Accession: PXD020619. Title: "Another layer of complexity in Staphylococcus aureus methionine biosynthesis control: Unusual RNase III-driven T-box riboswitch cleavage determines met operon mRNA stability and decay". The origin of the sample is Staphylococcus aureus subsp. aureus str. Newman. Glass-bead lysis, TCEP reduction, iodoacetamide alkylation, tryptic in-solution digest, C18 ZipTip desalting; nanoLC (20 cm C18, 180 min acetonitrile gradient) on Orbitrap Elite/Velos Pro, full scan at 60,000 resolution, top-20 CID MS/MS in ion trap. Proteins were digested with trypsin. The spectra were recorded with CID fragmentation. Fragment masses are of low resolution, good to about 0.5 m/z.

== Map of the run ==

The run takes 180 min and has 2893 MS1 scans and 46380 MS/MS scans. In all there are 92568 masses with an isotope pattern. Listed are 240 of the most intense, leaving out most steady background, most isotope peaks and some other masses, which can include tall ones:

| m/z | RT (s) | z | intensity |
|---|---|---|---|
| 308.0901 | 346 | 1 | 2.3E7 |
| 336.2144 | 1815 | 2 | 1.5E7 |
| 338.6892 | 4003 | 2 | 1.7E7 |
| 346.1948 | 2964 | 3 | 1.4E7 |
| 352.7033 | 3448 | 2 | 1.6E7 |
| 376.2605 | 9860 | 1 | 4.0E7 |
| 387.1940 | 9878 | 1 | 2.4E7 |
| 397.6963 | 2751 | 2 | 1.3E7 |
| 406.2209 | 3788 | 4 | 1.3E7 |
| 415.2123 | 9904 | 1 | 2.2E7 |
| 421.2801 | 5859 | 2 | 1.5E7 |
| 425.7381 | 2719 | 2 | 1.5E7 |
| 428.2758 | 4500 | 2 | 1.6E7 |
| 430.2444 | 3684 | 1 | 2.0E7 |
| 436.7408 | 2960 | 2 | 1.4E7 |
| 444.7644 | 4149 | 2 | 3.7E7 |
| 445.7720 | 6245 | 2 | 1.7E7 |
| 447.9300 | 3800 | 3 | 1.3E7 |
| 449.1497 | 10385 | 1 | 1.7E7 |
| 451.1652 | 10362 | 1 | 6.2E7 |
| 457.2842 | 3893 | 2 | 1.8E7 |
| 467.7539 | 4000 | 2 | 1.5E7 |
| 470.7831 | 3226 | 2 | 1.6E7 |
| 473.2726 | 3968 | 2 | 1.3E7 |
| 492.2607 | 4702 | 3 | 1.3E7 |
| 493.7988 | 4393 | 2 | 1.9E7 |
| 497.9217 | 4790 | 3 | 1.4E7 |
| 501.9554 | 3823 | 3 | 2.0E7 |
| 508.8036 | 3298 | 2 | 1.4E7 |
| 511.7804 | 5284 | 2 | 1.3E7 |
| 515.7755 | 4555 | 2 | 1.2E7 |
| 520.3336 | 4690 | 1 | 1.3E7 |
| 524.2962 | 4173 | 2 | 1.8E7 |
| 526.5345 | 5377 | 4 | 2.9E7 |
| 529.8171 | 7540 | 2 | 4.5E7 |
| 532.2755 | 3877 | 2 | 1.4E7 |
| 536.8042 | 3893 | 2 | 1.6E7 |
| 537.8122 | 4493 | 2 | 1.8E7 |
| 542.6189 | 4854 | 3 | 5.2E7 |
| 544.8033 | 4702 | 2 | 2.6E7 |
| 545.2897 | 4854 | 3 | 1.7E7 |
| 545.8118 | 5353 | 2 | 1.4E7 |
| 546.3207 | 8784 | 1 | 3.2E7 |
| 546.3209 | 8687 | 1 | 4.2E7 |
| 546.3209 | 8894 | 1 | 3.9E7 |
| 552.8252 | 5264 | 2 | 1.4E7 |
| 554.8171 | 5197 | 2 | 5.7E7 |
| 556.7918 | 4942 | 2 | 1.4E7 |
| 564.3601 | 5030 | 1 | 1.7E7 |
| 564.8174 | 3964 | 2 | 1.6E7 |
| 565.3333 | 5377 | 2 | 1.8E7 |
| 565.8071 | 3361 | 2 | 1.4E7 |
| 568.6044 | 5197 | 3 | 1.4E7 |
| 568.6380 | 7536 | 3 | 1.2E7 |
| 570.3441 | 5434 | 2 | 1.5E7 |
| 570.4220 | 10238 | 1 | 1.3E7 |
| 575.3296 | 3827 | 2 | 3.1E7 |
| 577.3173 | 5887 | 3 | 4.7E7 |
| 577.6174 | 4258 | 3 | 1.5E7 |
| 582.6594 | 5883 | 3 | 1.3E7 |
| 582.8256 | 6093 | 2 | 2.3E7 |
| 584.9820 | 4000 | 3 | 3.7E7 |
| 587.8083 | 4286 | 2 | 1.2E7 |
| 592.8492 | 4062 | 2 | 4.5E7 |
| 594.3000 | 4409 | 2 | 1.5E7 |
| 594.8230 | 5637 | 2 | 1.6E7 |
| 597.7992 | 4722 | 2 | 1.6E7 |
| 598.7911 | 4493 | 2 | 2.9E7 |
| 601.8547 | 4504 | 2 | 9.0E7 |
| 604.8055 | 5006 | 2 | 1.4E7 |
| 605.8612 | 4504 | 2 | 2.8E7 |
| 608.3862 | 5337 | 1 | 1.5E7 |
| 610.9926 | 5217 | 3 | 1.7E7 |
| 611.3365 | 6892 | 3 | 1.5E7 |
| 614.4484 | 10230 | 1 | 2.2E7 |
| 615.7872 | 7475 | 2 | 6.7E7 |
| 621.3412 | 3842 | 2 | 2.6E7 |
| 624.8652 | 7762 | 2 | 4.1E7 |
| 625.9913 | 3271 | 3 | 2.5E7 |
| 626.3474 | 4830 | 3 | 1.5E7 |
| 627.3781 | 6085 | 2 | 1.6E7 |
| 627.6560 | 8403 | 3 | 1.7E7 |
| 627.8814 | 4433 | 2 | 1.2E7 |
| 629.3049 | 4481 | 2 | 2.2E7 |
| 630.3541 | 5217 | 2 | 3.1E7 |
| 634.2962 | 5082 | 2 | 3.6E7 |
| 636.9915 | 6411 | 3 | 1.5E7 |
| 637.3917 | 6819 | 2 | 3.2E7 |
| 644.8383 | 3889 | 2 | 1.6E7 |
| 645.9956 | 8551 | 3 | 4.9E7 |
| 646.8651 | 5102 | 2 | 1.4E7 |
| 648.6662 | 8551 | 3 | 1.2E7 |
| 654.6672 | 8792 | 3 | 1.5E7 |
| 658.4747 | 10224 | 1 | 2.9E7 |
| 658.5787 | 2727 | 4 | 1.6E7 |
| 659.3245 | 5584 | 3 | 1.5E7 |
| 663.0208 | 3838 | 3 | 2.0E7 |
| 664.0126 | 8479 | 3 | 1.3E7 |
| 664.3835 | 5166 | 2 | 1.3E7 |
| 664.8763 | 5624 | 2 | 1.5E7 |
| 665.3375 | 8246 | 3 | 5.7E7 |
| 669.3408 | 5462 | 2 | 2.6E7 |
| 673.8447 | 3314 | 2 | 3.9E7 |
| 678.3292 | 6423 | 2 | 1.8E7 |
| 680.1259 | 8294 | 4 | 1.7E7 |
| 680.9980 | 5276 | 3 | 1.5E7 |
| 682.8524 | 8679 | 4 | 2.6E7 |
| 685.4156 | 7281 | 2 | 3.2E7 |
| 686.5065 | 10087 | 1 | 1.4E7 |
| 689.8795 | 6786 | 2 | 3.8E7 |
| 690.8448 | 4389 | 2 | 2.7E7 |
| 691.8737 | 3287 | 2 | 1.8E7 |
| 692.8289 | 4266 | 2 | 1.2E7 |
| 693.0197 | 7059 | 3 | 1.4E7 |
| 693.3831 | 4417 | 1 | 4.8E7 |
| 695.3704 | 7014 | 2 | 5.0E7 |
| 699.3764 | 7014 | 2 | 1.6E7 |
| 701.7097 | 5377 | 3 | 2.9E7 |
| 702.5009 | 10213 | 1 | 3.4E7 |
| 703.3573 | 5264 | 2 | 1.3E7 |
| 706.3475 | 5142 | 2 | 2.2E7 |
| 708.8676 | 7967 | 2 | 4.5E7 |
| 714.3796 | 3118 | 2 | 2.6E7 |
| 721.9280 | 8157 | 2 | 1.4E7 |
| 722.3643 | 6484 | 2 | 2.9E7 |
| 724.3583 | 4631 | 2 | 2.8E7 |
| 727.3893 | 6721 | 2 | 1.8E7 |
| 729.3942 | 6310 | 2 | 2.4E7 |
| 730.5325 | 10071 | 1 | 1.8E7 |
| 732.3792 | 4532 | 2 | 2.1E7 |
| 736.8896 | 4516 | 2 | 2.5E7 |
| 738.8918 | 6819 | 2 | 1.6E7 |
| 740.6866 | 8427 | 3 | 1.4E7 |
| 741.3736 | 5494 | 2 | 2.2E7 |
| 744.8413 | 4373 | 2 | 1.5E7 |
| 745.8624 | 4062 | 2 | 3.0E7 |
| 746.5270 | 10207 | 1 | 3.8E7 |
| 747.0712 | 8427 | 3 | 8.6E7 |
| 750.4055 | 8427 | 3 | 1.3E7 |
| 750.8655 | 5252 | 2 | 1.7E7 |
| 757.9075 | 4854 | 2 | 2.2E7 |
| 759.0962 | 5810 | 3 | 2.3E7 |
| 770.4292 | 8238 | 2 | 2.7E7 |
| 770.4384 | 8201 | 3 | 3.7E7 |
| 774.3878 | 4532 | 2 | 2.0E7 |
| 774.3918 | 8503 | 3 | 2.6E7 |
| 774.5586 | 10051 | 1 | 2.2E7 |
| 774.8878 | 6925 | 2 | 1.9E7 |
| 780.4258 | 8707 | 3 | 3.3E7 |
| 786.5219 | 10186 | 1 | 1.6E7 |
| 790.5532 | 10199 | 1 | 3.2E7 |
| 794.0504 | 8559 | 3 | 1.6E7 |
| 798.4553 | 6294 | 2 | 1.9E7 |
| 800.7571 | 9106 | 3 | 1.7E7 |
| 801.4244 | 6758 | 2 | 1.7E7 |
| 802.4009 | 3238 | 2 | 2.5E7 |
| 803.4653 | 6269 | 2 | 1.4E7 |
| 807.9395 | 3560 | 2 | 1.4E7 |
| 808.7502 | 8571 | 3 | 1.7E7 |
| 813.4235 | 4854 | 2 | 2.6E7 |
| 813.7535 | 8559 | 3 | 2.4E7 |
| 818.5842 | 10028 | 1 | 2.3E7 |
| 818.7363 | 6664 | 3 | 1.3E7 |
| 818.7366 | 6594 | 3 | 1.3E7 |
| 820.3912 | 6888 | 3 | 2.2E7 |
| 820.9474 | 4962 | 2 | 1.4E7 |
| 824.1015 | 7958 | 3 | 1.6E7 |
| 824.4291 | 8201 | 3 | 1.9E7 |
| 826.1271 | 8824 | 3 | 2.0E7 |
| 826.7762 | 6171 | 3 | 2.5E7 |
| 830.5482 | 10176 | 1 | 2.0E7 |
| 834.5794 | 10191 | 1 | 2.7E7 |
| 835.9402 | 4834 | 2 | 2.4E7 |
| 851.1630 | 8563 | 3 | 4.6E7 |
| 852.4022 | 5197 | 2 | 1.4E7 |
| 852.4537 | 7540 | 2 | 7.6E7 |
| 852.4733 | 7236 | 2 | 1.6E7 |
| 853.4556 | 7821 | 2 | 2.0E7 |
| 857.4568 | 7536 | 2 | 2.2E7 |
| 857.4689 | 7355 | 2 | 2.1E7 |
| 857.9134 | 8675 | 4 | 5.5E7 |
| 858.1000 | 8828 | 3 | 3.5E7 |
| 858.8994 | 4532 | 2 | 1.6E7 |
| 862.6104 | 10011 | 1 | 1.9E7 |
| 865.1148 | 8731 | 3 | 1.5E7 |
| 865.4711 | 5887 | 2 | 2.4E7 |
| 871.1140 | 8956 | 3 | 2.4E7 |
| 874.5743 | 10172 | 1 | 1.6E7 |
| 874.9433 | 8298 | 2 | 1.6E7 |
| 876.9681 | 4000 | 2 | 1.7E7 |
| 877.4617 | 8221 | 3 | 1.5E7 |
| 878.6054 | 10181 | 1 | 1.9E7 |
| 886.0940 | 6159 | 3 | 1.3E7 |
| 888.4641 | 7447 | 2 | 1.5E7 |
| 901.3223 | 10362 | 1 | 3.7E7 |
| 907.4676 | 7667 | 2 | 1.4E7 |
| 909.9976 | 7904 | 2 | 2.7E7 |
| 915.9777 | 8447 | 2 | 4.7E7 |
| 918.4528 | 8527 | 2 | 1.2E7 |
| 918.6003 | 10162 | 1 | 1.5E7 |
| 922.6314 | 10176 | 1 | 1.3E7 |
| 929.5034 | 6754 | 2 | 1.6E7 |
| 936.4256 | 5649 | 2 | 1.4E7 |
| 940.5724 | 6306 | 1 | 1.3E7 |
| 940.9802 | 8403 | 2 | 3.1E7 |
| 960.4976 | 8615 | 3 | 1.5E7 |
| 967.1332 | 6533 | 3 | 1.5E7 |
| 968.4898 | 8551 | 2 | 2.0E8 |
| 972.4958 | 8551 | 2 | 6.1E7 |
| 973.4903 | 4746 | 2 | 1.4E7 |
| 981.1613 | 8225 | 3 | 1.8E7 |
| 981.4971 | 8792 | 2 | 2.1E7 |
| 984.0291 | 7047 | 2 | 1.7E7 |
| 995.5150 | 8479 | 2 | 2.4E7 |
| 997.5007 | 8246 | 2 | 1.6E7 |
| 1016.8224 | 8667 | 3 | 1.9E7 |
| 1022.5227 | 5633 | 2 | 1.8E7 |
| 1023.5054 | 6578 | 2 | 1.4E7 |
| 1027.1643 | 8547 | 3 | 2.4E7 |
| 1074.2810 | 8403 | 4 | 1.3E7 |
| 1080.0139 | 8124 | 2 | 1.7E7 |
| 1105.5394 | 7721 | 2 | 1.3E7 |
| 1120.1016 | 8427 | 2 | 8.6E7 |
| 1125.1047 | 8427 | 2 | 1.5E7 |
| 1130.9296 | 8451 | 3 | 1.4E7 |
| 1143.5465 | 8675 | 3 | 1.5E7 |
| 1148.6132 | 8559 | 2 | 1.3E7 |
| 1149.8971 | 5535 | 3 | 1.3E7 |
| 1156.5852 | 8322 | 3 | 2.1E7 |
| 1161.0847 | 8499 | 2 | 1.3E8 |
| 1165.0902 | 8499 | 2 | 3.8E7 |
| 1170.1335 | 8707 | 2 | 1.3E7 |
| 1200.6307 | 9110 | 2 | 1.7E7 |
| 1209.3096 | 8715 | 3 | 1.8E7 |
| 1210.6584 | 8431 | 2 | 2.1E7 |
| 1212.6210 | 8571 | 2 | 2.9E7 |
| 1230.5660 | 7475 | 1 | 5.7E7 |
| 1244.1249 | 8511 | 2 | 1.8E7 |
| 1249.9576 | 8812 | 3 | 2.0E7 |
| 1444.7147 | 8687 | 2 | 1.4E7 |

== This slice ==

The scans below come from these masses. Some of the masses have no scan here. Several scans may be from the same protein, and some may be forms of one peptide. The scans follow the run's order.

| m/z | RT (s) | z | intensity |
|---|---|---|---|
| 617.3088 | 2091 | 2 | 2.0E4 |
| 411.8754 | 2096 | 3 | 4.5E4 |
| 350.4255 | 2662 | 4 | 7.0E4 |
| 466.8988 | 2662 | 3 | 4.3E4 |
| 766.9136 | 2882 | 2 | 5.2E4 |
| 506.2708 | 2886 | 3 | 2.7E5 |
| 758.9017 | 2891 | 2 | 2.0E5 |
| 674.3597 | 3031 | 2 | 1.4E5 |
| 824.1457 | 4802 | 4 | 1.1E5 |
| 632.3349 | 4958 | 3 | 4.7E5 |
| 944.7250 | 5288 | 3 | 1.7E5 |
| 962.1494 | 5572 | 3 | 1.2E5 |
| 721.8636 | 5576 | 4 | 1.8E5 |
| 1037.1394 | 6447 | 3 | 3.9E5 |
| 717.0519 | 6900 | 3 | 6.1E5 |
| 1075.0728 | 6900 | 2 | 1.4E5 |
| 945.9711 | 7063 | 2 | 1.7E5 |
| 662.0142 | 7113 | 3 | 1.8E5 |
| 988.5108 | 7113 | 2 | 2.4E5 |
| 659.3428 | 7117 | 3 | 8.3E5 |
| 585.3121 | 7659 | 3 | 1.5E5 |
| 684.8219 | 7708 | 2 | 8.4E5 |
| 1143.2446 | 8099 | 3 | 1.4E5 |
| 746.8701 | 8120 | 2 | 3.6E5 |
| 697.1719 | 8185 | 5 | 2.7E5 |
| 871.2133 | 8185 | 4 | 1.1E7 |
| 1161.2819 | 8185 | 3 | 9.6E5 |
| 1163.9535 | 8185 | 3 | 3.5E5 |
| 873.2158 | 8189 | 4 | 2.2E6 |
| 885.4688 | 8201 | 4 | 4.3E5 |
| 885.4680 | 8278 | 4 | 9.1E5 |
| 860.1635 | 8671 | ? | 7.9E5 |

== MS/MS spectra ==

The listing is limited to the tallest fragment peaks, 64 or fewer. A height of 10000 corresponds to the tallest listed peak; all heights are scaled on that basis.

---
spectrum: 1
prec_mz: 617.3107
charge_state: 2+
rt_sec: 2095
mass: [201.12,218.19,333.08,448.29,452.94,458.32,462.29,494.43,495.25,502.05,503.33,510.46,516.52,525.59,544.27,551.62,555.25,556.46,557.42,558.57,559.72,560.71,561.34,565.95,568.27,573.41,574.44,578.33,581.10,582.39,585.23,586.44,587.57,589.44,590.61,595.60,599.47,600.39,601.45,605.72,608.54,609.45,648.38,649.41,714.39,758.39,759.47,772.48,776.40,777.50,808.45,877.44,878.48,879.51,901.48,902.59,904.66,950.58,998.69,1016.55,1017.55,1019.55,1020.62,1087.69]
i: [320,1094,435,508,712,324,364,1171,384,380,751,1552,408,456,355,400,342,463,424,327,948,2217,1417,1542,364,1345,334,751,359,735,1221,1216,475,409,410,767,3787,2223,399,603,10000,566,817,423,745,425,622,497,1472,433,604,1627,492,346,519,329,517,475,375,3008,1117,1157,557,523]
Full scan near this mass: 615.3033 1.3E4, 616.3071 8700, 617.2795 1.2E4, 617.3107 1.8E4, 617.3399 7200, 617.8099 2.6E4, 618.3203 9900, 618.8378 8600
Explained peaks:
| m/z | ion |
|---|---|
| 218.19 | y2 |
| 462.29 | y4 |
| 648.38 | y5 |
| 776.40 | y6 |
| 1019.55 | y8 |
| 510.46 | y8++ |
| 560.71 | y9++ |
| 458.32 | b4 |
| 772.48 | b6 |
| 901.48 | b7 |
| 1016.55 | b8 |
| 1087.69 | b9 |
| 201.12 | y2-NH3 |
| 758.39 | y6-H2O |
| 759.47 | y6-NH3 |
| 568.27 | b5-H2O |
| 608.54 | prec-H2O++ |
| 649.41 | y5 isotope |
| 777.50 | y6 isotope |
| 902.59 | b7 isotope |
| 1017.55 | b8 isotope |
| 1020.62 | y8 isotope |
Candidate peptides:
1. ITDKQWEDAK - confident, 99%
Protein: Penicillin binding protein 2 (pbpB, A0A0H3KCS5)

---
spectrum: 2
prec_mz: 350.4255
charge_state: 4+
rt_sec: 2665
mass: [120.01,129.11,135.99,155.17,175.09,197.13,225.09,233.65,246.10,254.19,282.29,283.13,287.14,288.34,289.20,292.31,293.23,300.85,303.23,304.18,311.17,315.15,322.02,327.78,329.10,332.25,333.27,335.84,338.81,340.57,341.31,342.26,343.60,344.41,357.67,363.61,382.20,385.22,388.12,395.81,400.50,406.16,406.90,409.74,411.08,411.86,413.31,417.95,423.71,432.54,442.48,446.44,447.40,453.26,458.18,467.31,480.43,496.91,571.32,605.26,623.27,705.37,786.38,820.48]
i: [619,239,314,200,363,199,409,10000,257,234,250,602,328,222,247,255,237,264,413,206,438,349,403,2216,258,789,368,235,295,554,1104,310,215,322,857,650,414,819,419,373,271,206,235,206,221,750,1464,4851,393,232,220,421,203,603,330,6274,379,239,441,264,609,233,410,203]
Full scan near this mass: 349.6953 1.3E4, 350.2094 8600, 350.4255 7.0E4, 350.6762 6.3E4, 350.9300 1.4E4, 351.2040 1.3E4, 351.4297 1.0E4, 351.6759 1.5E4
Explained peaks:
| m/z | ion |
|---|---|
| 175.09 | y1 |
| 303.23 | y2 |
| 233.65 | y3++ |
| 417.95 | y10+++ |
| 311.17 | b2 |
| 705.37 | b6 |
| 467.31 | b8++ |
| 357.67 | y9-H2O+++ |
| 283.13 | a2 |
| 135.99 | imm(Y) |
Candidate peptides:
1. FYEHGALDYKR - confident, 99%
Protein: Penicillin binding protein 2 (pbpB, A0A0H3KCS5)

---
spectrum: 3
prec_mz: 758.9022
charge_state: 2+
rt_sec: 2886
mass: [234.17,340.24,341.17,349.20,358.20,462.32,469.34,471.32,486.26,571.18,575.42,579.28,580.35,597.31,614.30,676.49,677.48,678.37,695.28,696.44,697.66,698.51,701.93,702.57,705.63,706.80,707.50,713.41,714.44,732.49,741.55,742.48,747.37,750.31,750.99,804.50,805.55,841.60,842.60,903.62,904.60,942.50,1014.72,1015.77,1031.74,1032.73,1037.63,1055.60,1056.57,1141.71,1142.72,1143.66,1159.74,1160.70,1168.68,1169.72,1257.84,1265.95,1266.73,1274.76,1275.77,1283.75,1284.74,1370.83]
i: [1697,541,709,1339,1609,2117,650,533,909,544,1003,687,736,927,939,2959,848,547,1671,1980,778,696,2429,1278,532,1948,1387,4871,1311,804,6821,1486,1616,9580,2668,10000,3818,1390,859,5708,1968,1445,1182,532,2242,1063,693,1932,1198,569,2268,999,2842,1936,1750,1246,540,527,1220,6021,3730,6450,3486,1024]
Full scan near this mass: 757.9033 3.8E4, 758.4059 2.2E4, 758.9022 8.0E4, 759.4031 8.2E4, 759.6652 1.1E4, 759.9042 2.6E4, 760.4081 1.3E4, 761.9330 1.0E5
Explained peaks:
| m/z | ion |
|---|---|
| 234.17 | y2 |
| 349.20 | y3 |
| 462.32 | y4 |
| 575.42 | y5 |
| 676.49 | y6 |
| 747.37 | y7 |
| 804.50 | y8 |
| 903.62 | y9 |
| 1031.74 | y10 |
| 1159.74 | y11 |
| 580.35 | y11++ |
| 1274.76 | y12 |
| 701.93 | y13++ |
| 358.20 | b3 |
| 486.26 | b4 |
| 614.30 | b5 |
| 713.41 | b6 |
| 841.60 | b8 |
| 942.50 | b9 |
| 1055.60 | b10 |
| 1168.68 | b11 |
| 1283.75 | b12 |
| 1370.83 | b13 |
| 1014.72 | y10-NH3 |
| 1141.71 | y11-H2O |
| 1142.72 | y11-NH3 |
| 1257.84 | y12-NH3 |
| 340.24 | b3-H2O |
| 341.17 | b3-NH3 |
| 469.34 | b4-NH3 |
| 597.31 | b5-NH3 |
| 696.44 | b6-NH3 |
| 1037.63 | b10-H2O |
| 1266.73 | b12-NH3 |
| 750.31 | prec-H2O++ |
| 677.48 | y6 isotope |
| 714.44 | b6 isotope |
| 805.55 | y8 isotope |
| 842.60 | b8 isotope |
| 904.60 | y9 isotope |
| 1015.77 | y10-NH3 isotope |
| 1032.73 | y10 isotope |
| 1056.57 | b10 isotope |
| 1143.66 | y11-NH3 isotope |
| 1160.70 | y11 isotope |
| 1169.72 | b11 isotope |
| 1275.77 | y12 isotope |
| 1284.74 | b12 isotope |
Candidate peptides:
1. NKDQQVGATILDSK - confident, 99%
Protein: Penicillin binding protein 2 (pbpB, A0A0H3KCS5)

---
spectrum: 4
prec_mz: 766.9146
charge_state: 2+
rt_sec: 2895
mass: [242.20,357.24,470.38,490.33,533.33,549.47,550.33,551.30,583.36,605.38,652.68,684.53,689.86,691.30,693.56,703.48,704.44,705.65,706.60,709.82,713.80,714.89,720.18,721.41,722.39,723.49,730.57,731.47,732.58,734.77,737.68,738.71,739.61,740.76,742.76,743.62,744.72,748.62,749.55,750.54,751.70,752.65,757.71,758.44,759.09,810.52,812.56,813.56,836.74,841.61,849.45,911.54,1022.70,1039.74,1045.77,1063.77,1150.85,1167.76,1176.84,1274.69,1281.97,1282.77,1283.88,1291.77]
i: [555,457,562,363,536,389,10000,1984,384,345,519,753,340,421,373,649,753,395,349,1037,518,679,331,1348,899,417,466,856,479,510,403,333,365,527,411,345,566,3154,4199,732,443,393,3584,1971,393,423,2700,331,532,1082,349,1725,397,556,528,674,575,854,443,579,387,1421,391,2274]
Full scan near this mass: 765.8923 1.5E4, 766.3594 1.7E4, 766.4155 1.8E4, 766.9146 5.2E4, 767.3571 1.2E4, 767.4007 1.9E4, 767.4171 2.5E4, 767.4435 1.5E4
Explained peaks:
| m/z | ion |
|---|---|
| 242.20 | y2 |
| 357.24 | y3 |
| 470.38 | y4 |
| 583.36 | y5 |
| 684.53 | y6 |
| 812.56 | y8 |
| 911.54 | y9 |
| 1039.74 | y10 |
| 1167.76 | y11 |
| 1282.77 | y12 |
| 709.82 | y13++ |
| 721.41 | b6 |
| 849.45 | b8 |
| 1063.77 | b10 |
| 1176.84 | b11 |
| 1291.77 | b12 |
| 1022.70 | y10-NH3 |
| 605.38 | b5-NH3 |
| 703.48 | b6-H2O |
| 704.44 | b6-NH3 |
| 1045.77 | b10-H2O |
| 1274.69 | b12-NH3 |
| 693.56 | a6 |
| 757.71 | prec-H2O++ |
| 813.56 | y8 isotope |
| 1283.88 | y12 isotope |
Candidate peptides:
1. NK[Label:13C(6)15N(2)]DQQVGATILDSK[Label:13C(6)15N(2)] - confident, 99%
Protein: Penicillin binding protein 2 (pbpB, A0A0H3KCS5)

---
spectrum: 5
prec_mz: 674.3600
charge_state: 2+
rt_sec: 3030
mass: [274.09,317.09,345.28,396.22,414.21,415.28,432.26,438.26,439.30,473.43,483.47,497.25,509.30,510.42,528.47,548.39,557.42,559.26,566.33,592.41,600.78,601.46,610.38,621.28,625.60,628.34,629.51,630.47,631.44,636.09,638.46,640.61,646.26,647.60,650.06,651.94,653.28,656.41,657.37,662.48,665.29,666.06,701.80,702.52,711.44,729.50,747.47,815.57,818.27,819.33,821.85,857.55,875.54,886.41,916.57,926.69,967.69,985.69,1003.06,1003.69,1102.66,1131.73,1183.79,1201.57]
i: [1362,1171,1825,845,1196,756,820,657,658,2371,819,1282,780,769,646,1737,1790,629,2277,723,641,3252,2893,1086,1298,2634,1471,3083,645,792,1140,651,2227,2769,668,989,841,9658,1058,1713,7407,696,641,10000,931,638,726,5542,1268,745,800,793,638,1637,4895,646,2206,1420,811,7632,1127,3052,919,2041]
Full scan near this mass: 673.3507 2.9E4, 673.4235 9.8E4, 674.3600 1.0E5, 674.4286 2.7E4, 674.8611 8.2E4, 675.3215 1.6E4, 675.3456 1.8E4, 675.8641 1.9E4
Explained peaks:
| m/z | ion |
|---|---|
| 473.43 | y4 |
| 601.46 | y5 |
| 702.52 | y6 |
| 815.57 | y7 |
| 916.57 | y8 |
| 1003.69 | y9 |
| 1131.73 | y11 |
| 566.33 | y11++ |
| 274.09 | b3 |
| 432.26 | b5 |
| 646.26 | b7 |
| 747.47 | b8 |
| 875.54 | b9 |
| 1102.66 | b11 |
| 1201.57 | b12 |
| 414.21 | b5-H2O |
| 628.34 | b7-H2O |
| 729.50 | b8-H2O |
| 857.55 | b9-H2O |
| 1183.79 | b12-H2O |
| 317.09 | a4 |
| 345.28 | y3 or b4 |
| 985.69 | y9-H2O or b10-H2O |
| 665.29 | prec-H2O++ |
Candidate peptides:
1. SEGASTLTQQVVK - confident, 99%
Protein: Penicillin binding protein 2 (pbpB, A0A0H3KCS5)

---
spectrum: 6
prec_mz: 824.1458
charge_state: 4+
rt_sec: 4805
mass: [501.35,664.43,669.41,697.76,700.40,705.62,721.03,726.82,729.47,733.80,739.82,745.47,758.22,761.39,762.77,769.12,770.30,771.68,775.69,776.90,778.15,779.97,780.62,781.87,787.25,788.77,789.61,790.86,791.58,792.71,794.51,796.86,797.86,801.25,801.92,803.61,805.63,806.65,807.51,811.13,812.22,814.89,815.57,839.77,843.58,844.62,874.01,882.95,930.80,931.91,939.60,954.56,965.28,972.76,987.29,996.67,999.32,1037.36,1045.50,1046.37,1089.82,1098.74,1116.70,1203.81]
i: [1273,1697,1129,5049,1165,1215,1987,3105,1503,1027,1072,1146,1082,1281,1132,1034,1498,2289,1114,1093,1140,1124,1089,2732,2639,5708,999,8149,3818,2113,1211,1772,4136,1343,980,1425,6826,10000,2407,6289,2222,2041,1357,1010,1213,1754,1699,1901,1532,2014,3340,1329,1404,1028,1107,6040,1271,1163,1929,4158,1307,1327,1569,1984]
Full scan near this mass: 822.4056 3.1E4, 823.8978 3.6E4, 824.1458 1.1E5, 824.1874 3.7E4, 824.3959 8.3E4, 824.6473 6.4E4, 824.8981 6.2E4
Explained peaks:
| m/z | ion |
|---|---|
| 501.35 | y4 |
| 729.47 | y6 |
| 700.40 | b6 |
| 790.86 | b15++ |
| 882.95 | b17++ |
| 939.60 | b18++ |
| 996.67 | b19++ |
| 1046.37 | b20++ |
| 697.76 | b20+++ |
| 1089.82 | b21++ |
| 726.82 | b21+++ |
Candidate peptides:
1. DGEDFK[Label:13C(6)15N(2)]R[Label:13C(6)15N(4)]PSSVSGSIPSINVSGSQDNNTTNR[Label:13C(6)15N(4)] - confident, 99%
Protein: Penicillin binding protein 2 (pbpB, A0A0H3KCS5)

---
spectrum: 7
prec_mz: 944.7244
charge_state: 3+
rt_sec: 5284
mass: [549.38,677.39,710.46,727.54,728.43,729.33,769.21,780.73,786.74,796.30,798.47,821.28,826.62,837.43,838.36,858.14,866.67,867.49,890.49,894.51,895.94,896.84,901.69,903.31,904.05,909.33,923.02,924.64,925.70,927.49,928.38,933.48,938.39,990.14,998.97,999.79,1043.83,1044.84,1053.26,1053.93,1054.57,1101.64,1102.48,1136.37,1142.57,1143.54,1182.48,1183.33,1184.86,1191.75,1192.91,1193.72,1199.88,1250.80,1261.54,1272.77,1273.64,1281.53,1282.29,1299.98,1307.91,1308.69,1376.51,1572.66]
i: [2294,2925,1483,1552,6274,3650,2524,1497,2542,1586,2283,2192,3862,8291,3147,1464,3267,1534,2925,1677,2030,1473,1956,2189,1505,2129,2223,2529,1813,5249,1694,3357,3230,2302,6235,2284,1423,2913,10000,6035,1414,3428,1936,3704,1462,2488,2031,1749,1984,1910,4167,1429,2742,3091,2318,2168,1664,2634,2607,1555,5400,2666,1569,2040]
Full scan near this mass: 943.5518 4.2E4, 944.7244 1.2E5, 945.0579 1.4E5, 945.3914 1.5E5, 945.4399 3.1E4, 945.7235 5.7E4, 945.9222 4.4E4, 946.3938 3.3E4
Explained peaks:
| m/z | ion |
|---|---|
| 549.38 | y4 |
| 677.39 | y5 |
| 837.43 | y6 |
| 938.39 | y7 |
| 1101.64 | y8 |
| 1261.54 | y9 |
| 1376.51 | y10 |
| 769.21 | y11++ |
| 890.49 | y13++ |
| 1053.26 | y16++ |
| 1136.37 | y17++ |
| 1192.91 | y18++ |
| 1307.91 | y20++ |
| 895.94 | y21+++ |
| 728.43 | b6 |
| 1182.48 | b10 |
| 786.74 | b13++ |
| 866.67 | b14++ |
| 1142.57 | b18++ |
| 1199.88 | b19++ |
| 710.46 | b6-H2O |
| 729.33 | b6 isotope |
| 838.36 | y6 isotope |
| 1102.48 | y8 isotope |
| 1183.33 | b10 isotope |
Candidate peptides:
1. FADDLR[Label:13C(6)15N(4)]PLDENC[Carbamidomethyl]DC[Carbamidomethyl]YTC[Carbamidomethyl]QNYSR[Label:13C(6)15N(4)] - confident, 99%
Protein: Queuine tRNA-ribosyltransferase (tgt, A6QHI1)

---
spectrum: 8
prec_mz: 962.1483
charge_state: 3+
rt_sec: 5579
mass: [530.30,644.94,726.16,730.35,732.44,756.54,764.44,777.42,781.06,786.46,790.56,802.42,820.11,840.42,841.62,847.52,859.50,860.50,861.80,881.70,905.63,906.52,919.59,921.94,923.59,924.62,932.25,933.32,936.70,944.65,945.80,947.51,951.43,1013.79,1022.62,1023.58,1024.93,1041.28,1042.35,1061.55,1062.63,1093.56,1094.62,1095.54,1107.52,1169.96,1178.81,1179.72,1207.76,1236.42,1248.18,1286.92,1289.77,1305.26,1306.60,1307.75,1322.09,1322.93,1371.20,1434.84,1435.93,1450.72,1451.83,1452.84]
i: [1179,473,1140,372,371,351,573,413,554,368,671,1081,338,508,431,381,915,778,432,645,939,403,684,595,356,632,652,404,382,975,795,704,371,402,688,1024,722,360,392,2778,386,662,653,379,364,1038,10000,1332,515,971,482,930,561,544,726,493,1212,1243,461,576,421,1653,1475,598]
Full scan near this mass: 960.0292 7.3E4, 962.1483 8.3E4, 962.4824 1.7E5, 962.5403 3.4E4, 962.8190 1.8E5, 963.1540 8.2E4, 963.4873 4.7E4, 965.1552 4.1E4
Explained peaks:
| m/z | ion |
|---|---|
| 802.42 | y7 |
| 859.50 | y8 |
| 1022.62 | y9 |
| 1093.56 | y10 |
| 1450.72 | y13 |
| 726.16 | y13++ |
| 1061.55 | y20++ |
| 1322.09 | y25++ |
| 530.30 | b5 |
| 764.44 | b7 |
| 1306.60 | b13 |
| 1434.84 | b14 |
| 1307.75 | b13 isotope |
| 1435.93 | b14 isotope |
| 1451.83 | y13 isotope |
Candidate peptides:
1. NQATDPHPTGSSLKPFLAYGPAIENMK - probable, 90%
Protein: Penicillin binding protein 2 (pbpB, A0A0H3KCS5)

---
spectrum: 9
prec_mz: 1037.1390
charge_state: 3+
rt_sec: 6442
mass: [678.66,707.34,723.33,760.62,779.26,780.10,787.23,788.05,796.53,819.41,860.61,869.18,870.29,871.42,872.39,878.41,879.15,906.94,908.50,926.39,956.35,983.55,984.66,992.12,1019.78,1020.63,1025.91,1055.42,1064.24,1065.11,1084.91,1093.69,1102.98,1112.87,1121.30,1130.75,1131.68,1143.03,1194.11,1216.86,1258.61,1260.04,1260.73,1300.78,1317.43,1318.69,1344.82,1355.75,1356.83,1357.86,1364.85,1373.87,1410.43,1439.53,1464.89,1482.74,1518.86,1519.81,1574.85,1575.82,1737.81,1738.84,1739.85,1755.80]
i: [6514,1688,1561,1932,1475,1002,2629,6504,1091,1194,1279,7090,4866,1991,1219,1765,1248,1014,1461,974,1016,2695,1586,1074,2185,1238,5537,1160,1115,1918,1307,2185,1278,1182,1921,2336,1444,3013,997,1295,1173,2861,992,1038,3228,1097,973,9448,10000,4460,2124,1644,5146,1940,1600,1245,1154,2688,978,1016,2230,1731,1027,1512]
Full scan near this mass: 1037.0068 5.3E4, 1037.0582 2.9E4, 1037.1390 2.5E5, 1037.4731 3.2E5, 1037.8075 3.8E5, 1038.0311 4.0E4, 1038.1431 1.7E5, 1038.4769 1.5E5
Explained peaks:
| m/z | ion |
|---|---|
| 707.34 | y6 |
| 983.55 | y8 |
| 1130.75 | y9 |
| 1258.61 | y10 |
| 1355.75 | y11 |
| 678.66 | y11++ |
| 1518.86 | y12 |
| 1143.03 | y19++ |
| 1260.04 | y21++ |
| 796.53 | b14++ |
| 926.39 | b16++ |
| 1064.24 | b18++ |
| 908.50 | b8-NH3 |
| 869.18 | b15-H2O++ |
| 984.66 | y8 isotope |
| 1131.68 | y9 isotope |
| 1356.83 | y11 isotope |
Candidate peptides:
1. QYGENSFVGHSQQEYPQFLYENVMSK - probable, 90%
Protein: Penicillin binding protein 2 (pbpB, A0A0H3KCS5)

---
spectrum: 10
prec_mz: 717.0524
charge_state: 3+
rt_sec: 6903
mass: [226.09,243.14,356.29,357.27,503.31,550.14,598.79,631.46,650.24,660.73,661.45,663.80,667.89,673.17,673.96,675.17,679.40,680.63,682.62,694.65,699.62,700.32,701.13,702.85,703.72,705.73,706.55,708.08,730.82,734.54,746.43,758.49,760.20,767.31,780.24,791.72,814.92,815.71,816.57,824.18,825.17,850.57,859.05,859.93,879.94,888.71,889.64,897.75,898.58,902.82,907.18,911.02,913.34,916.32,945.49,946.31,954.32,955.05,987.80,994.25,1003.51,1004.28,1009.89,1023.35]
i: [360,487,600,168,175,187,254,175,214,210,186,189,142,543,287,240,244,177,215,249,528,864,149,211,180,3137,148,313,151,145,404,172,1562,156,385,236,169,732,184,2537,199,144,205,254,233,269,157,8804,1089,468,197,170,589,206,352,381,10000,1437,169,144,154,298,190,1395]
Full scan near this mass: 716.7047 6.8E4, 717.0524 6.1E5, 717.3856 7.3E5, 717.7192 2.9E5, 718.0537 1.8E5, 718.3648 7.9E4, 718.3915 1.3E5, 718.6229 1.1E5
Explained peaks:
| m/z | ion |
|---|---|
| 702.85 | y12++ |
| 760.20 | y13++ |
| 824.18 | y14++ |
| 897.75 | y15++ |
| 954.32 | y16++ |
| 356.29 | b3 |
| 226.09 | b2-NH3 |
| 357.27 | b3 isotope |
Candidate peptides:
1. NQLFQNQLLQAIADKYNK - probable, 90%
Protein: Aldo/keto reductase family protein (NWMN_2104, A0A0H3KEC0)

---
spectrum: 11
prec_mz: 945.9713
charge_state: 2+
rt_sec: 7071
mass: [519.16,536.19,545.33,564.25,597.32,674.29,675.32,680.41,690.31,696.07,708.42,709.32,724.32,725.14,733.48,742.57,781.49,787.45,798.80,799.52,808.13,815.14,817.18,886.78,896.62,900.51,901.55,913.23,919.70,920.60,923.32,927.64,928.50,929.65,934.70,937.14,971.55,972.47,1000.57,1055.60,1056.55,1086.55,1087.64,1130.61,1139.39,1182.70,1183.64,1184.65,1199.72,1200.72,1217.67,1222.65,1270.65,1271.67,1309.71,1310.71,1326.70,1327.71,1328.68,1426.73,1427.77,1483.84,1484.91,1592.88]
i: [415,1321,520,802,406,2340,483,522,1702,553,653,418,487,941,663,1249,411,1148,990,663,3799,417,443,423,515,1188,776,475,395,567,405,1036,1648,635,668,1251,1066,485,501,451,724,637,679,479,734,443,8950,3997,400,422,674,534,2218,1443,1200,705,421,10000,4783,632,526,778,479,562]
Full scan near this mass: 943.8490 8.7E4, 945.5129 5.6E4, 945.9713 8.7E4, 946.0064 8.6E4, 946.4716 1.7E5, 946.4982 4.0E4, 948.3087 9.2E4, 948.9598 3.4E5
Explained peaks:
| m/z | ion |
|---|---|
| 545.33 | y4 |
| 674.29 | y5 |
| 787.45 | y6 |
| 900.51 | y7 |
| 971.55 | y8 |
| 1183.64 | y10 |
| 1270.65 | y11 |
| 1327.71 | y12 |
| 1426.73 | y13 |
| 1483.84 | y14 |
| 742.57 | y14++ |
| 808.13 | y15++ |
| 564.25 | b5 |
| 708.42 | b7 |
| 1217.67 | b12 |
| 1309.71 | y12-H2O |
| 690.31 | b7-H2O |
| 1199.72 | b12-H2O |
| 536.19 | a5 |
| 680.41 | a7 |
| 937.14 | prec-H2O++ |
| 675.32 | y5 isotope |
| 901.55 | y7 isotope |
| 972.47 | y8 isotope |
| 1184.65 | y10 isotope |
| 1271.67 | y11 isotope |
| 1328.68 | y12 isotope |
| 1427.77 | y13 isotope |
| 1484.91 | y14 isotope |
Candidate peptides:
1. YLMGVGSPDALIEC[Carbamidomethyl]SIR[Label:13C(6)15N(4)] - confident, 99%
Protein: Queuine tRNA-ribosyltransferase (tgt, A6QHI1)

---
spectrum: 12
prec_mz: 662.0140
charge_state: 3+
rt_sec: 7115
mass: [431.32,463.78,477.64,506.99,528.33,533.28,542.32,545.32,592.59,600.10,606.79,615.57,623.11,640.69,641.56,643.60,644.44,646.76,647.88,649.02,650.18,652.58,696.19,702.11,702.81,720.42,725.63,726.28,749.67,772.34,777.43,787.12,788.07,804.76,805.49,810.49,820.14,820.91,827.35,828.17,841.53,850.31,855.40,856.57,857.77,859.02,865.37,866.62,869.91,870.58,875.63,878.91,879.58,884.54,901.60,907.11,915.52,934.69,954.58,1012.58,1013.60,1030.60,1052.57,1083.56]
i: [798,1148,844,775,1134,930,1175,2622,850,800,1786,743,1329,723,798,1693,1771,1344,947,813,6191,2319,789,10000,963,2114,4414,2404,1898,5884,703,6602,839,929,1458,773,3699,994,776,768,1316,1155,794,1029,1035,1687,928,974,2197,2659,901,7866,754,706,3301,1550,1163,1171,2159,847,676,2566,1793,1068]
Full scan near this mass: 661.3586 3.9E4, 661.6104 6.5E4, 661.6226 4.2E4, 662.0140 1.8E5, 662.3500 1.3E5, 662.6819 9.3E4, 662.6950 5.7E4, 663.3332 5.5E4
Explained peaks:
| m/z | ion |
|---|---|
| 431.32 | y3 |
| 545.32 | y4 |
| 772.34 | y6 |
| 901.60 | y7 |
| 1030.60 | y8 |
| 878.91 | y14++ |
| 841.53 | b7 |
| 954.58 | b8 |
| 1083.56 | b9 |
| 542.32 | b9++ |
| 606.79 | b10++ |
| 720.42 | b12++ |
| 777.43 | b13++ |
| 859.02 | b14++ |
| 915.52 | b15++ |
| 528.33 | y4-NH3 |
| 884.54 | y7-NH3 |
| 506.99 | y8-H2O++ |
Candidate peptides:
1. VQSLHEFLEENINYLK[Label:13C(6)15N(2)] - confident, 99%
Protein: Putative pyridoxal phosphate-dependent acyltransferase (SAV0550, P60121)

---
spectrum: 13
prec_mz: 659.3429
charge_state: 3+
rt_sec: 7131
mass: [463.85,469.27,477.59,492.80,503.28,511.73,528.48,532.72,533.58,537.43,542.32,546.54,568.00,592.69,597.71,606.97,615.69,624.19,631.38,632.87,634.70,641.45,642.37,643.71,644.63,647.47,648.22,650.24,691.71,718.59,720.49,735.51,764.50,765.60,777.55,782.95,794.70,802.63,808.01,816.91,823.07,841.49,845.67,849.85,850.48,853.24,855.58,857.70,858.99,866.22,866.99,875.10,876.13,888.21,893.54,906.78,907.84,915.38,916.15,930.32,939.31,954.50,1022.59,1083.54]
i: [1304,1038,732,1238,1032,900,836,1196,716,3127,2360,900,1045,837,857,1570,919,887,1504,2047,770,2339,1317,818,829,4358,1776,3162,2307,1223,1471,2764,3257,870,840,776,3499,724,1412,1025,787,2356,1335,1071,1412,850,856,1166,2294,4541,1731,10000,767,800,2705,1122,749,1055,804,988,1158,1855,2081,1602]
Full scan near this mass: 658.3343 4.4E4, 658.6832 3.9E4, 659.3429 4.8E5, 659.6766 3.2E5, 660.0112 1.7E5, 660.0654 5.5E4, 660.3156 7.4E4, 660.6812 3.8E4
Against scan 12, the neutral mass is about 8.01 Da lighter. The peaks in common include scan 12's b7, b8, b9, b9++, b10++, b12++, b13++ and b14++. Shifted by that mass, divided by the ion's charge: scan 12's y4 to 537.43, y6 to 764.50, y7 to 893.54, y8 to 1022.59, y14++ to 875.10.
Explained peaks:
| m/z | ion |
|---|---|
| 537.43 | y4 |
| 764.50 | y6 |
| 893.54 | y7 |
| 1022.59 | y8 |
| 875.10 | y14++ |
| 939.31 | y15++ |
| 841.49 | b7 |
| 954.50 | b8 |
| 1083.54 | b9 |
| 542.32 | b9++ |
| 606.97 | b10++ |
| 720.49 | b12++ |
| 777.55 | b13++ |
| 858.99 | b14++ |
| 866.22 | y14-H2O++ |
| 765.60 | y6 isotope |
Candidate peptides:
1. VQSLHEFLEENINYLK - confident, 99%
Protein: Putative pyridoxal phosphate-dependent acyltransferase (SAV0550, P60121)

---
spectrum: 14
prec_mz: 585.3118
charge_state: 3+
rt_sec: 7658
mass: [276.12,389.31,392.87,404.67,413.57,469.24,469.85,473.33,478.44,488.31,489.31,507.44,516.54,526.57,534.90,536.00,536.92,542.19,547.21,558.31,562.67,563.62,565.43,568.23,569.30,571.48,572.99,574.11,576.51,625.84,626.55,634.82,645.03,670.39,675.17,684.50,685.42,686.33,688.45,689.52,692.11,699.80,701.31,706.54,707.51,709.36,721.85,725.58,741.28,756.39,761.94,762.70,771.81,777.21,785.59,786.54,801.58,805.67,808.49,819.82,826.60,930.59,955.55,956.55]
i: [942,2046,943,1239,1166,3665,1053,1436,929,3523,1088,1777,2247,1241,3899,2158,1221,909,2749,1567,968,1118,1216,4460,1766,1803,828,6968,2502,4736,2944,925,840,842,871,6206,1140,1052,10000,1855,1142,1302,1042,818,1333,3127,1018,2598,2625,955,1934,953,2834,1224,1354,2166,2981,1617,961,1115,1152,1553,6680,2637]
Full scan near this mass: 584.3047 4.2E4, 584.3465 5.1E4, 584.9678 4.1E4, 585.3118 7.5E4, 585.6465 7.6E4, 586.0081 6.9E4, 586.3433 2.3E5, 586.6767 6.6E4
Explained peaks: no ion series assigned
Candidate peptides: none found

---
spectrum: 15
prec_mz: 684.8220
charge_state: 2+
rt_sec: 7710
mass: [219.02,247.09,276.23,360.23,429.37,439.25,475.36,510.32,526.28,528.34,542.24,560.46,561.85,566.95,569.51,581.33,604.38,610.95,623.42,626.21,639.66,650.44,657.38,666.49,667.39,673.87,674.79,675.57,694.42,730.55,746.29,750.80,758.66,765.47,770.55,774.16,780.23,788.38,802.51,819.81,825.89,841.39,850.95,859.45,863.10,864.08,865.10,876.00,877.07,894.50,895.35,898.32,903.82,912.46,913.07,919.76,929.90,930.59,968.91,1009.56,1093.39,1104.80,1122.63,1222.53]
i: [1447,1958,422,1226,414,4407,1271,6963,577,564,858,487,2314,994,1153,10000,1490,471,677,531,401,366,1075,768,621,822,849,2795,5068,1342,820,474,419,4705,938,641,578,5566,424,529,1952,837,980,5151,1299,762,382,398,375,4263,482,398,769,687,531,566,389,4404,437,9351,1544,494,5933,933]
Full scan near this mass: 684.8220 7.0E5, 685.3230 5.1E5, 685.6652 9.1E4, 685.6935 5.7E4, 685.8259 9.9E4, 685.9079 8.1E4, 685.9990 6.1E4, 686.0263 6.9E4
Explained peaks:
| m/z | ion |
|---|---|
| 276.23 | y2 |
| 439.25 | y3 |
| 510.32 | y4 |
| 581.33 | y5 |
| 694.42 | y6 |
| 765.47 | y7 |
| 894.50 | y8 |
| 1009.56 | y9 |
| 1122.63 | y10 |
| 561.85 | y10++ |
| 247.09 | b2 |
| 360.23 | b3 |
| 475.36 | b4 |
| 604.38 | b5 |
| 788.38 | b7 |
| 859.45 | b8 |
| 930.59 | b9 |
| 1222.53 | b11 |
| 657.38 | b6-H2O |
| 841.39 | b8-H2O |
| 912.46 | b9-H2O |
| 219.02 | a2 |
| 895.35 | y8 isotope |
Candidate peptides:
1. DMLDEAIAAYEK - confident, 99%
Protein: Putative pyridoxal phosphate-dependent acyltransferase (SAV0550, P60121)

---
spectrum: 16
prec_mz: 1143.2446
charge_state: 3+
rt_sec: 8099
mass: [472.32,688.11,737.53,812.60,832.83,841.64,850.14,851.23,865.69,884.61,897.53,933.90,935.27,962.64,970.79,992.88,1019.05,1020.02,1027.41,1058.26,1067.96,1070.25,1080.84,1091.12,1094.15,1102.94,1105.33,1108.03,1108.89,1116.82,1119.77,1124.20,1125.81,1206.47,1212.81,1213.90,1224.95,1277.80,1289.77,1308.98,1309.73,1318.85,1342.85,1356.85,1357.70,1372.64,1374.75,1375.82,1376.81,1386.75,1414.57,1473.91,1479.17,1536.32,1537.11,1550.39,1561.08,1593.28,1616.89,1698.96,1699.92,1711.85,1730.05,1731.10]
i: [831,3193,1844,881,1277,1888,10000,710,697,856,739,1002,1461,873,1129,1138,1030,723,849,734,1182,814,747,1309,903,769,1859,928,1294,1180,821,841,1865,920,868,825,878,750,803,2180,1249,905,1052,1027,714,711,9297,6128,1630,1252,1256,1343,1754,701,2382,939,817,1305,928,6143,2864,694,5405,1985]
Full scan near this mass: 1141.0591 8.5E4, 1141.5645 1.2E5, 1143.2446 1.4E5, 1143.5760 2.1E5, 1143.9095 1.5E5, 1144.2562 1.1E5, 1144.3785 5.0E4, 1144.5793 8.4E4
Explained peaks:
| m/z | ion |
|---|---|
| 1277.80 | y10 |
| 1374.75 | y11 |
| 688.11 | y11++ |
| 1473.91 | y12 |
| 737.53 | y12++ |
| 1698.96 | y14 |
| 850.14 | y14++ |
| 935.27 | y16++ |
| 970.79 | y17++ |
| 1027.41 | y18++ |
| 1108.89 | y19++ |
| 1308.98 | y23++ |
| 1479.17 | y26++ |
| 1536.32 | y27++ |
| 1105.33 | y29+++ |
| 472.32 | b4 |
| 812.60 | b7 |
| 1212.81 | b11 |
| 1616.89 | b15 |
| 1730.05 | b16 |
| 1593.28 | b28++ |
| 897.53 | y15-H2O++ |
| 1124.20 | b21-H2O++ |
| 1213.90 | b11 isotope |
| 1699.92 | y14 isotope |
| 1731.10 | b16 isotope |
Candidate peptides:
1. DLKDLNLAEEAYLAGLPQVPNNYNIYDHPK - probable, 90%
Protein: Penicillin binding protein 2 (pbpB, A0A0H3KCS5)

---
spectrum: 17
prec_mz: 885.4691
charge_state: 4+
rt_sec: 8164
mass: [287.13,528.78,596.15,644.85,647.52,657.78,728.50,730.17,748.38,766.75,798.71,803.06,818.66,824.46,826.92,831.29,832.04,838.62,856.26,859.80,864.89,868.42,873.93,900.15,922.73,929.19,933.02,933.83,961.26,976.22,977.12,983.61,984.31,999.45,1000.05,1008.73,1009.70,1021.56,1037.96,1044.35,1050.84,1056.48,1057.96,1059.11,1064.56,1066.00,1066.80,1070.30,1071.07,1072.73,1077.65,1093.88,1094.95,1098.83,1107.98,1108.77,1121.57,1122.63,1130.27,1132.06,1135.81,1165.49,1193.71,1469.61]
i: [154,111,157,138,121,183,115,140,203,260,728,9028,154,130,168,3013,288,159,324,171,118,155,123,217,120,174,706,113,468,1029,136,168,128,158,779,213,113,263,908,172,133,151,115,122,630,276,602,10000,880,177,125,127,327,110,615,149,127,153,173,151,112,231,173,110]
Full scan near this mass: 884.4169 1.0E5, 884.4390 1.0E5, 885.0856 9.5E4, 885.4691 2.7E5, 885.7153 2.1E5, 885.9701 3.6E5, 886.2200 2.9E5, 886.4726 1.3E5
Explained peaks:
| m/z | ion |
|---|---|
| 961.26 | y19++ |
| 1066.00 | y21++ |
| 856.26 | y24+++ |
| 900.15 | y25+++ |
| 976.22 | y27+++ |
| 1037.96 | y29+++ |
| 1070.30 | y30+++ |
| 1107.98 | y31+++ |
| 1094.95 | b21++ |
Candidate peptides:
1. FALPNAEVMIH[Carbamidomethyl]QPLGGAQGQATEIEIAANHILK - possible, 45%
2. [Carbamidomethyl]-FALPNAEVMIHQPLGGAQGQATEIEIAANHILK - unlikely, 20%
3. FALPNAEVM[Carbamidomethyl]IHQPLGGAQGQATEIEIAANHILK - unlikely, 10%
4. FALPNAE[Carbamidomethyl]VMIHQPLGGAQGQATEIEIAANHILK - unlikely, 5%
Protein: ATP-dependent Clp protease proteolytic subunit (clpP, A6QF76)

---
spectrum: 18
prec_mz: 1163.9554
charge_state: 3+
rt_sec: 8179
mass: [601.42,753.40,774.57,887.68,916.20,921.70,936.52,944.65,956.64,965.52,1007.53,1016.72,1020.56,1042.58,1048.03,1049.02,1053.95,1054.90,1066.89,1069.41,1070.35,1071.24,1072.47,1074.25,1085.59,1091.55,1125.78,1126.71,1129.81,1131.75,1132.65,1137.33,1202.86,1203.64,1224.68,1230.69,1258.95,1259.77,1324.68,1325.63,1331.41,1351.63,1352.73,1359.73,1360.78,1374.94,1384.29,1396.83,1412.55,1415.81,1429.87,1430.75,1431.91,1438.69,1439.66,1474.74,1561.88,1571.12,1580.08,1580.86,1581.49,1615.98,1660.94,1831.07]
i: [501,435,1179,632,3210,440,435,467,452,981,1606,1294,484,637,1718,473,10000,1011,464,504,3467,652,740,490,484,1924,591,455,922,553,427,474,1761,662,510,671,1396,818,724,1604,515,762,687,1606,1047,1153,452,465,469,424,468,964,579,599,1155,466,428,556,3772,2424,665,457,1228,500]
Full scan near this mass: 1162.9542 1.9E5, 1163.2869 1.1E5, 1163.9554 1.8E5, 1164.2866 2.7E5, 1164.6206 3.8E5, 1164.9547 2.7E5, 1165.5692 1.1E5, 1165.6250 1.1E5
Explained peaks:
| m/z | ion |
|---|---|
| 774.57 | y7 |
| 887.68 | y8 |
| 1016.72 | y9 |
| 1129.81 | y10 |
| 1258.95 | y11 |
| 1359.73 | y12 |
| 1615.98 | y15 |
| 936.52 | y18++ |
| 965.52 | y19++ |
| 1070.35 | y21++ |
| 1202.86 | y23++ |
| 1580.08 | y30++ |
| 1053.95 | y30+++ |
| 1091.55 | y31+++ |
| 1351.63 | b12 |
| 1561.88 | b14 |
| 1048.03 | y30-H2O+++ or y30-NH3+++ |
| 1430.75 | y13 or b13-H2O |
| 1259.77 | y11 isotope |
| 1352.73 | b12 isotope |
| 1360.78 | y12 isotope |
Candidate peptides:
1. FALPNAEVMIHQPLGGAQGQATEIEIAANHILK[Label:13C(6)15N(2)] - confident, 99%
Protein: ATP-dependent Clp protease proteolytic subunit (clpP, A6QF76)

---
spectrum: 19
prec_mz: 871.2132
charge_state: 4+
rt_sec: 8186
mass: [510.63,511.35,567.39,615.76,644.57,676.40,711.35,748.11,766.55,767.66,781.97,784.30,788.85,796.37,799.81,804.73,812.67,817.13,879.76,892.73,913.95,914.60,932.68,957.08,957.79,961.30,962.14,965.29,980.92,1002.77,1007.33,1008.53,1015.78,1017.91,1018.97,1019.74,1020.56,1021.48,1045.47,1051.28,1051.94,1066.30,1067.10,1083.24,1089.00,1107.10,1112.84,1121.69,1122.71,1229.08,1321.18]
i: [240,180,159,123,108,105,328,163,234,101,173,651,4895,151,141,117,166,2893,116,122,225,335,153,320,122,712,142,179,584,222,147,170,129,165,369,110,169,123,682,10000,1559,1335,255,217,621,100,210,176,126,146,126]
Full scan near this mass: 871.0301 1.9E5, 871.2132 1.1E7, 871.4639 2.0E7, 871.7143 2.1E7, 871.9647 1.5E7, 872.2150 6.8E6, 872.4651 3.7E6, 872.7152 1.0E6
Against scan 18, this peptide measures about 8.02 Da lighter. Moved by the same mass, divided by the ion's charge: that scan's y7 to 766.55, y19++ to 961.30, y30+++ to 1051.28.
Explained peaks:
| m/z | ion |
|---|---|
| 510.63 | y4 |
| 766.55 | y7 |
| 961.30 | y19++ |
| 711.35 | y21+++ |
| 913.95 | y26+++ |
| 957.08 | y27+++ |
| 980.92 | y28+++ |
| 1051.28 | y30+++ |
| 1066.30 | y21++ or b21++ |
| 767.66 | y7 isotope |
Candidate peptides:
1. FALPNAEVMIHQPLGGAQGQATEIEIAANHILK - confident, 99%
Protein: ATP-dependent Clp protease proteolytic subunit (clpP, A6QF76)

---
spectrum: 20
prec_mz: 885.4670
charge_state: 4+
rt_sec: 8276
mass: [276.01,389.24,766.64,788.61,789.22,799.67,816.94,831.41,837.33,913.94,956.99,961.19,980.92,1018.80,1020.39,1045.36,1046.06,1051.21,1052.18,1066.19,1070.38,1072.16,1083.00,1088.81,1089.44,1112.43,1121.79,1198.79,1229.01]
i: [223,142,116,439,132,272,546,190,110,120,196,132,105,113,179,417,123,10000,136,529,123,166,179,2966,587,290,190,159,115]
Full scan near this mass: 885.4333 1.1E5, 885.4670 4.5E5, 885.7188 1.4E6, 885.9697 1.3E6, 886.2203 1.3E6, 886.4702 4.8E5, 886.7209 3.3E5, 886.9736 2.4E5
Explained peaks:
| m/z | ion |
|---|---|
| 1066.19 | y21++ |
| 799.67 | y23+++ |
| 1051.21 | y30+++ |
| 1088.81 | y31+++ |
| 1112.43 | y32+++ |
| 276.01 | b2 |
Candidate peptides:
1. [Carbamidomethyl]-FALPNAEVMIHQPLGGAQGQATEIEIAANHILK - unlikely, 35%
Protein: ATP-dependent Clp protease proteolytic subunit (clpP, A6QF76), if the peptide is right

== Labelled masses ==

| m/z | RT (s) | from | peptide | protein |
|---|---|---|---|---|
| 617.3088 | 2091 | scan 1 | ITDKQWEDAK | pbpB |
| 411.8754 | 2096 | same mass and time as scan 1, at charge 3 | ITDKQWEDAK | pbpB |
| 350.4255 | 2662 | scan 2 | FYEHGALDYKR | pbpB |
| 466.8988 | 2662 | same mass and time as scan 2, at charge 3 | FYEHGALDYKR | pbpB |
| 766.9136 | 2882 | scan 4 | NK[Label:13C(6)15N(2)]DQQVGATILDSK[Label:13C(6)15N(2)] | pbpB |
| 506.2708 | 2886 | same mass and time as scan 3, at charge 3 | NKDQQVGATILDSK | pbpB |
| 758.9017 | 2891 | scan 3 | NKDQQVGATILDSK | pbpB |
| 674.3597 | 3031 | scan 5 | SEGASTLTQQVVK | pbpB |
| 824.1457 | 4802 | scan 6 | DGEDFK[Label:13C(6)15N(2)]R[Label:13C(6)15N(4)]PSSVSGSIPSINVSGSQDNNTTNR[Label:13C(6)15N(4)] | pbpB |
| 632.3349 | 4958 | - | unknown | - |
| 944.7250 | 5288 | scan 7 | FADDLR[Label:13C(6)15N(4)]PLDENC[Carbamidomethyl]DC[Carbamidomethyl]YTC[Carbamidomethyl]QNYSR[Label:13C(6)15N(4)] | tgt |
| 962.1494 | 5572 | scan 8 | NQATDPHPTGSSLKPFLAYGPAIENMK | pbpB |
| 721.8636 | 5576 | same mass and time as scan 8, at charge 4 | NQATDPHPTGSSLKPFLAYGPAIENMK | pbpB |
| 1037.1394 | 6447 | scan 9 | QYGENSFVGHSQQEYPQFLYENVMSK | pbpB |
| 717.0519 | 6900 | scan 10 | NQLFQNQLLQAIADKYNK | Aldo/keto reductase family protein (A0A0H3KEC0) |
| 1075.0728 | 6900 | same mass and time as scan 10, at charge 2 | NQLFQNQLLQAIADKYNK | Aldo/keto reductase family protein (A0A0H3KEC0) |
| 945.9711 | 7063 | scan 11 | YLMGVGSPDALIEC[Carbamidomethyl]SIR[Label:13C(6)15N(4)] | tgt |
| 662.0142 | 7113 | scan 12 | VQSLHEFLEENINYLK[Label:13C(6)15N(2)] | SAV0550 |
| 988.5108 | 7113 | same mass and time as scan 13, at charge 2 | VQSLHEFLEENINYLK | SAV0550 |
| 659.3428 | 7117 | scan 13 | VQSLHEFLEENINYLK | SAV0550 |
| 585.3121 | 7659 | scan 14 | unknown | - |
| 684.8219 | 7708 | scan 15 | DMLDEAIAAYEK | SAV0550 |
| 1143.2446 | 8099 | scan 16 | DLKDLNLAEEAYLAGLPQVPNNYNIYDHPK | pbpB |
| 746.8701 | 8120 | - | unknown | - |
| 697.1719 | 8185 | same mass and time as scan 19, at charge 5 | FALPNAEVMIHQPLGGAQGQATEIEIAANHILK | clpP |
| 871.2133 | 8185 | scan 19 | FALPNAEVMIHQPLGGAQGQATEIEIAANHILK | clpP |
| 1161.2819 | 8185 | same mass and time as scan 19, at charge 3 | FALPNAEVMIHQPLGGAQGQATEIEIAANHILK | clpP |
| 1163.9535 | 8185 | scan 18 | FALPNAEVMIHQPLGGAQGQATEIEIAANHILK[Label:13C(6)15N(2)] | clpP |
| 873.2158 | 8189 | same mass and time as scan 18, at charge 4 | FALPNAEVMIHQPLGGAQGQATEIEIAANHILK[Label:13C(6)15N(2)] | clpP |
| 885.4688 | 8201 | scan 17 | FALPNAEVMIH[Carbamidomethyl]QPLGGAQGQATEIEIAANHILK (site uncertain) | clpP |
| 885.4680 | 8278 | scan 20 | [Carbamidomethyl]-FALPNAEVMIHQPLGGAQGQATEIEIAANHILK (only a guess) | clpP, if the peptide is right |
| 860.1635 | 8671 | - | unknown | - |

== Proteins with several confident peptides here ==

- Scans 1, 2, 3, 4, 5, 6, 8, 9 and 16: 8 peptides of Penicillin binding protein 2 (pbpB, A0A0H3KCS5). These scans cover residues 118-128, 143-155, 215-244, 263-272, 355-368, 388-414, 629-654 and 659-689 of its 727 residues.
- Scans 7 and 11: 2 peptides of Queuine tRNA-ribosyltransferase (tgt, A6QHI1). These scans cover residues 246-262 and 295-316 of its 379 residues.
- Scans 12, 13 and 15: 2 peptides of Putative pyridoxal phosphate-dependent acyltransferase (SAV0550, P60121). These scans cover residues 2-17 and 376-387 of its 395 residues.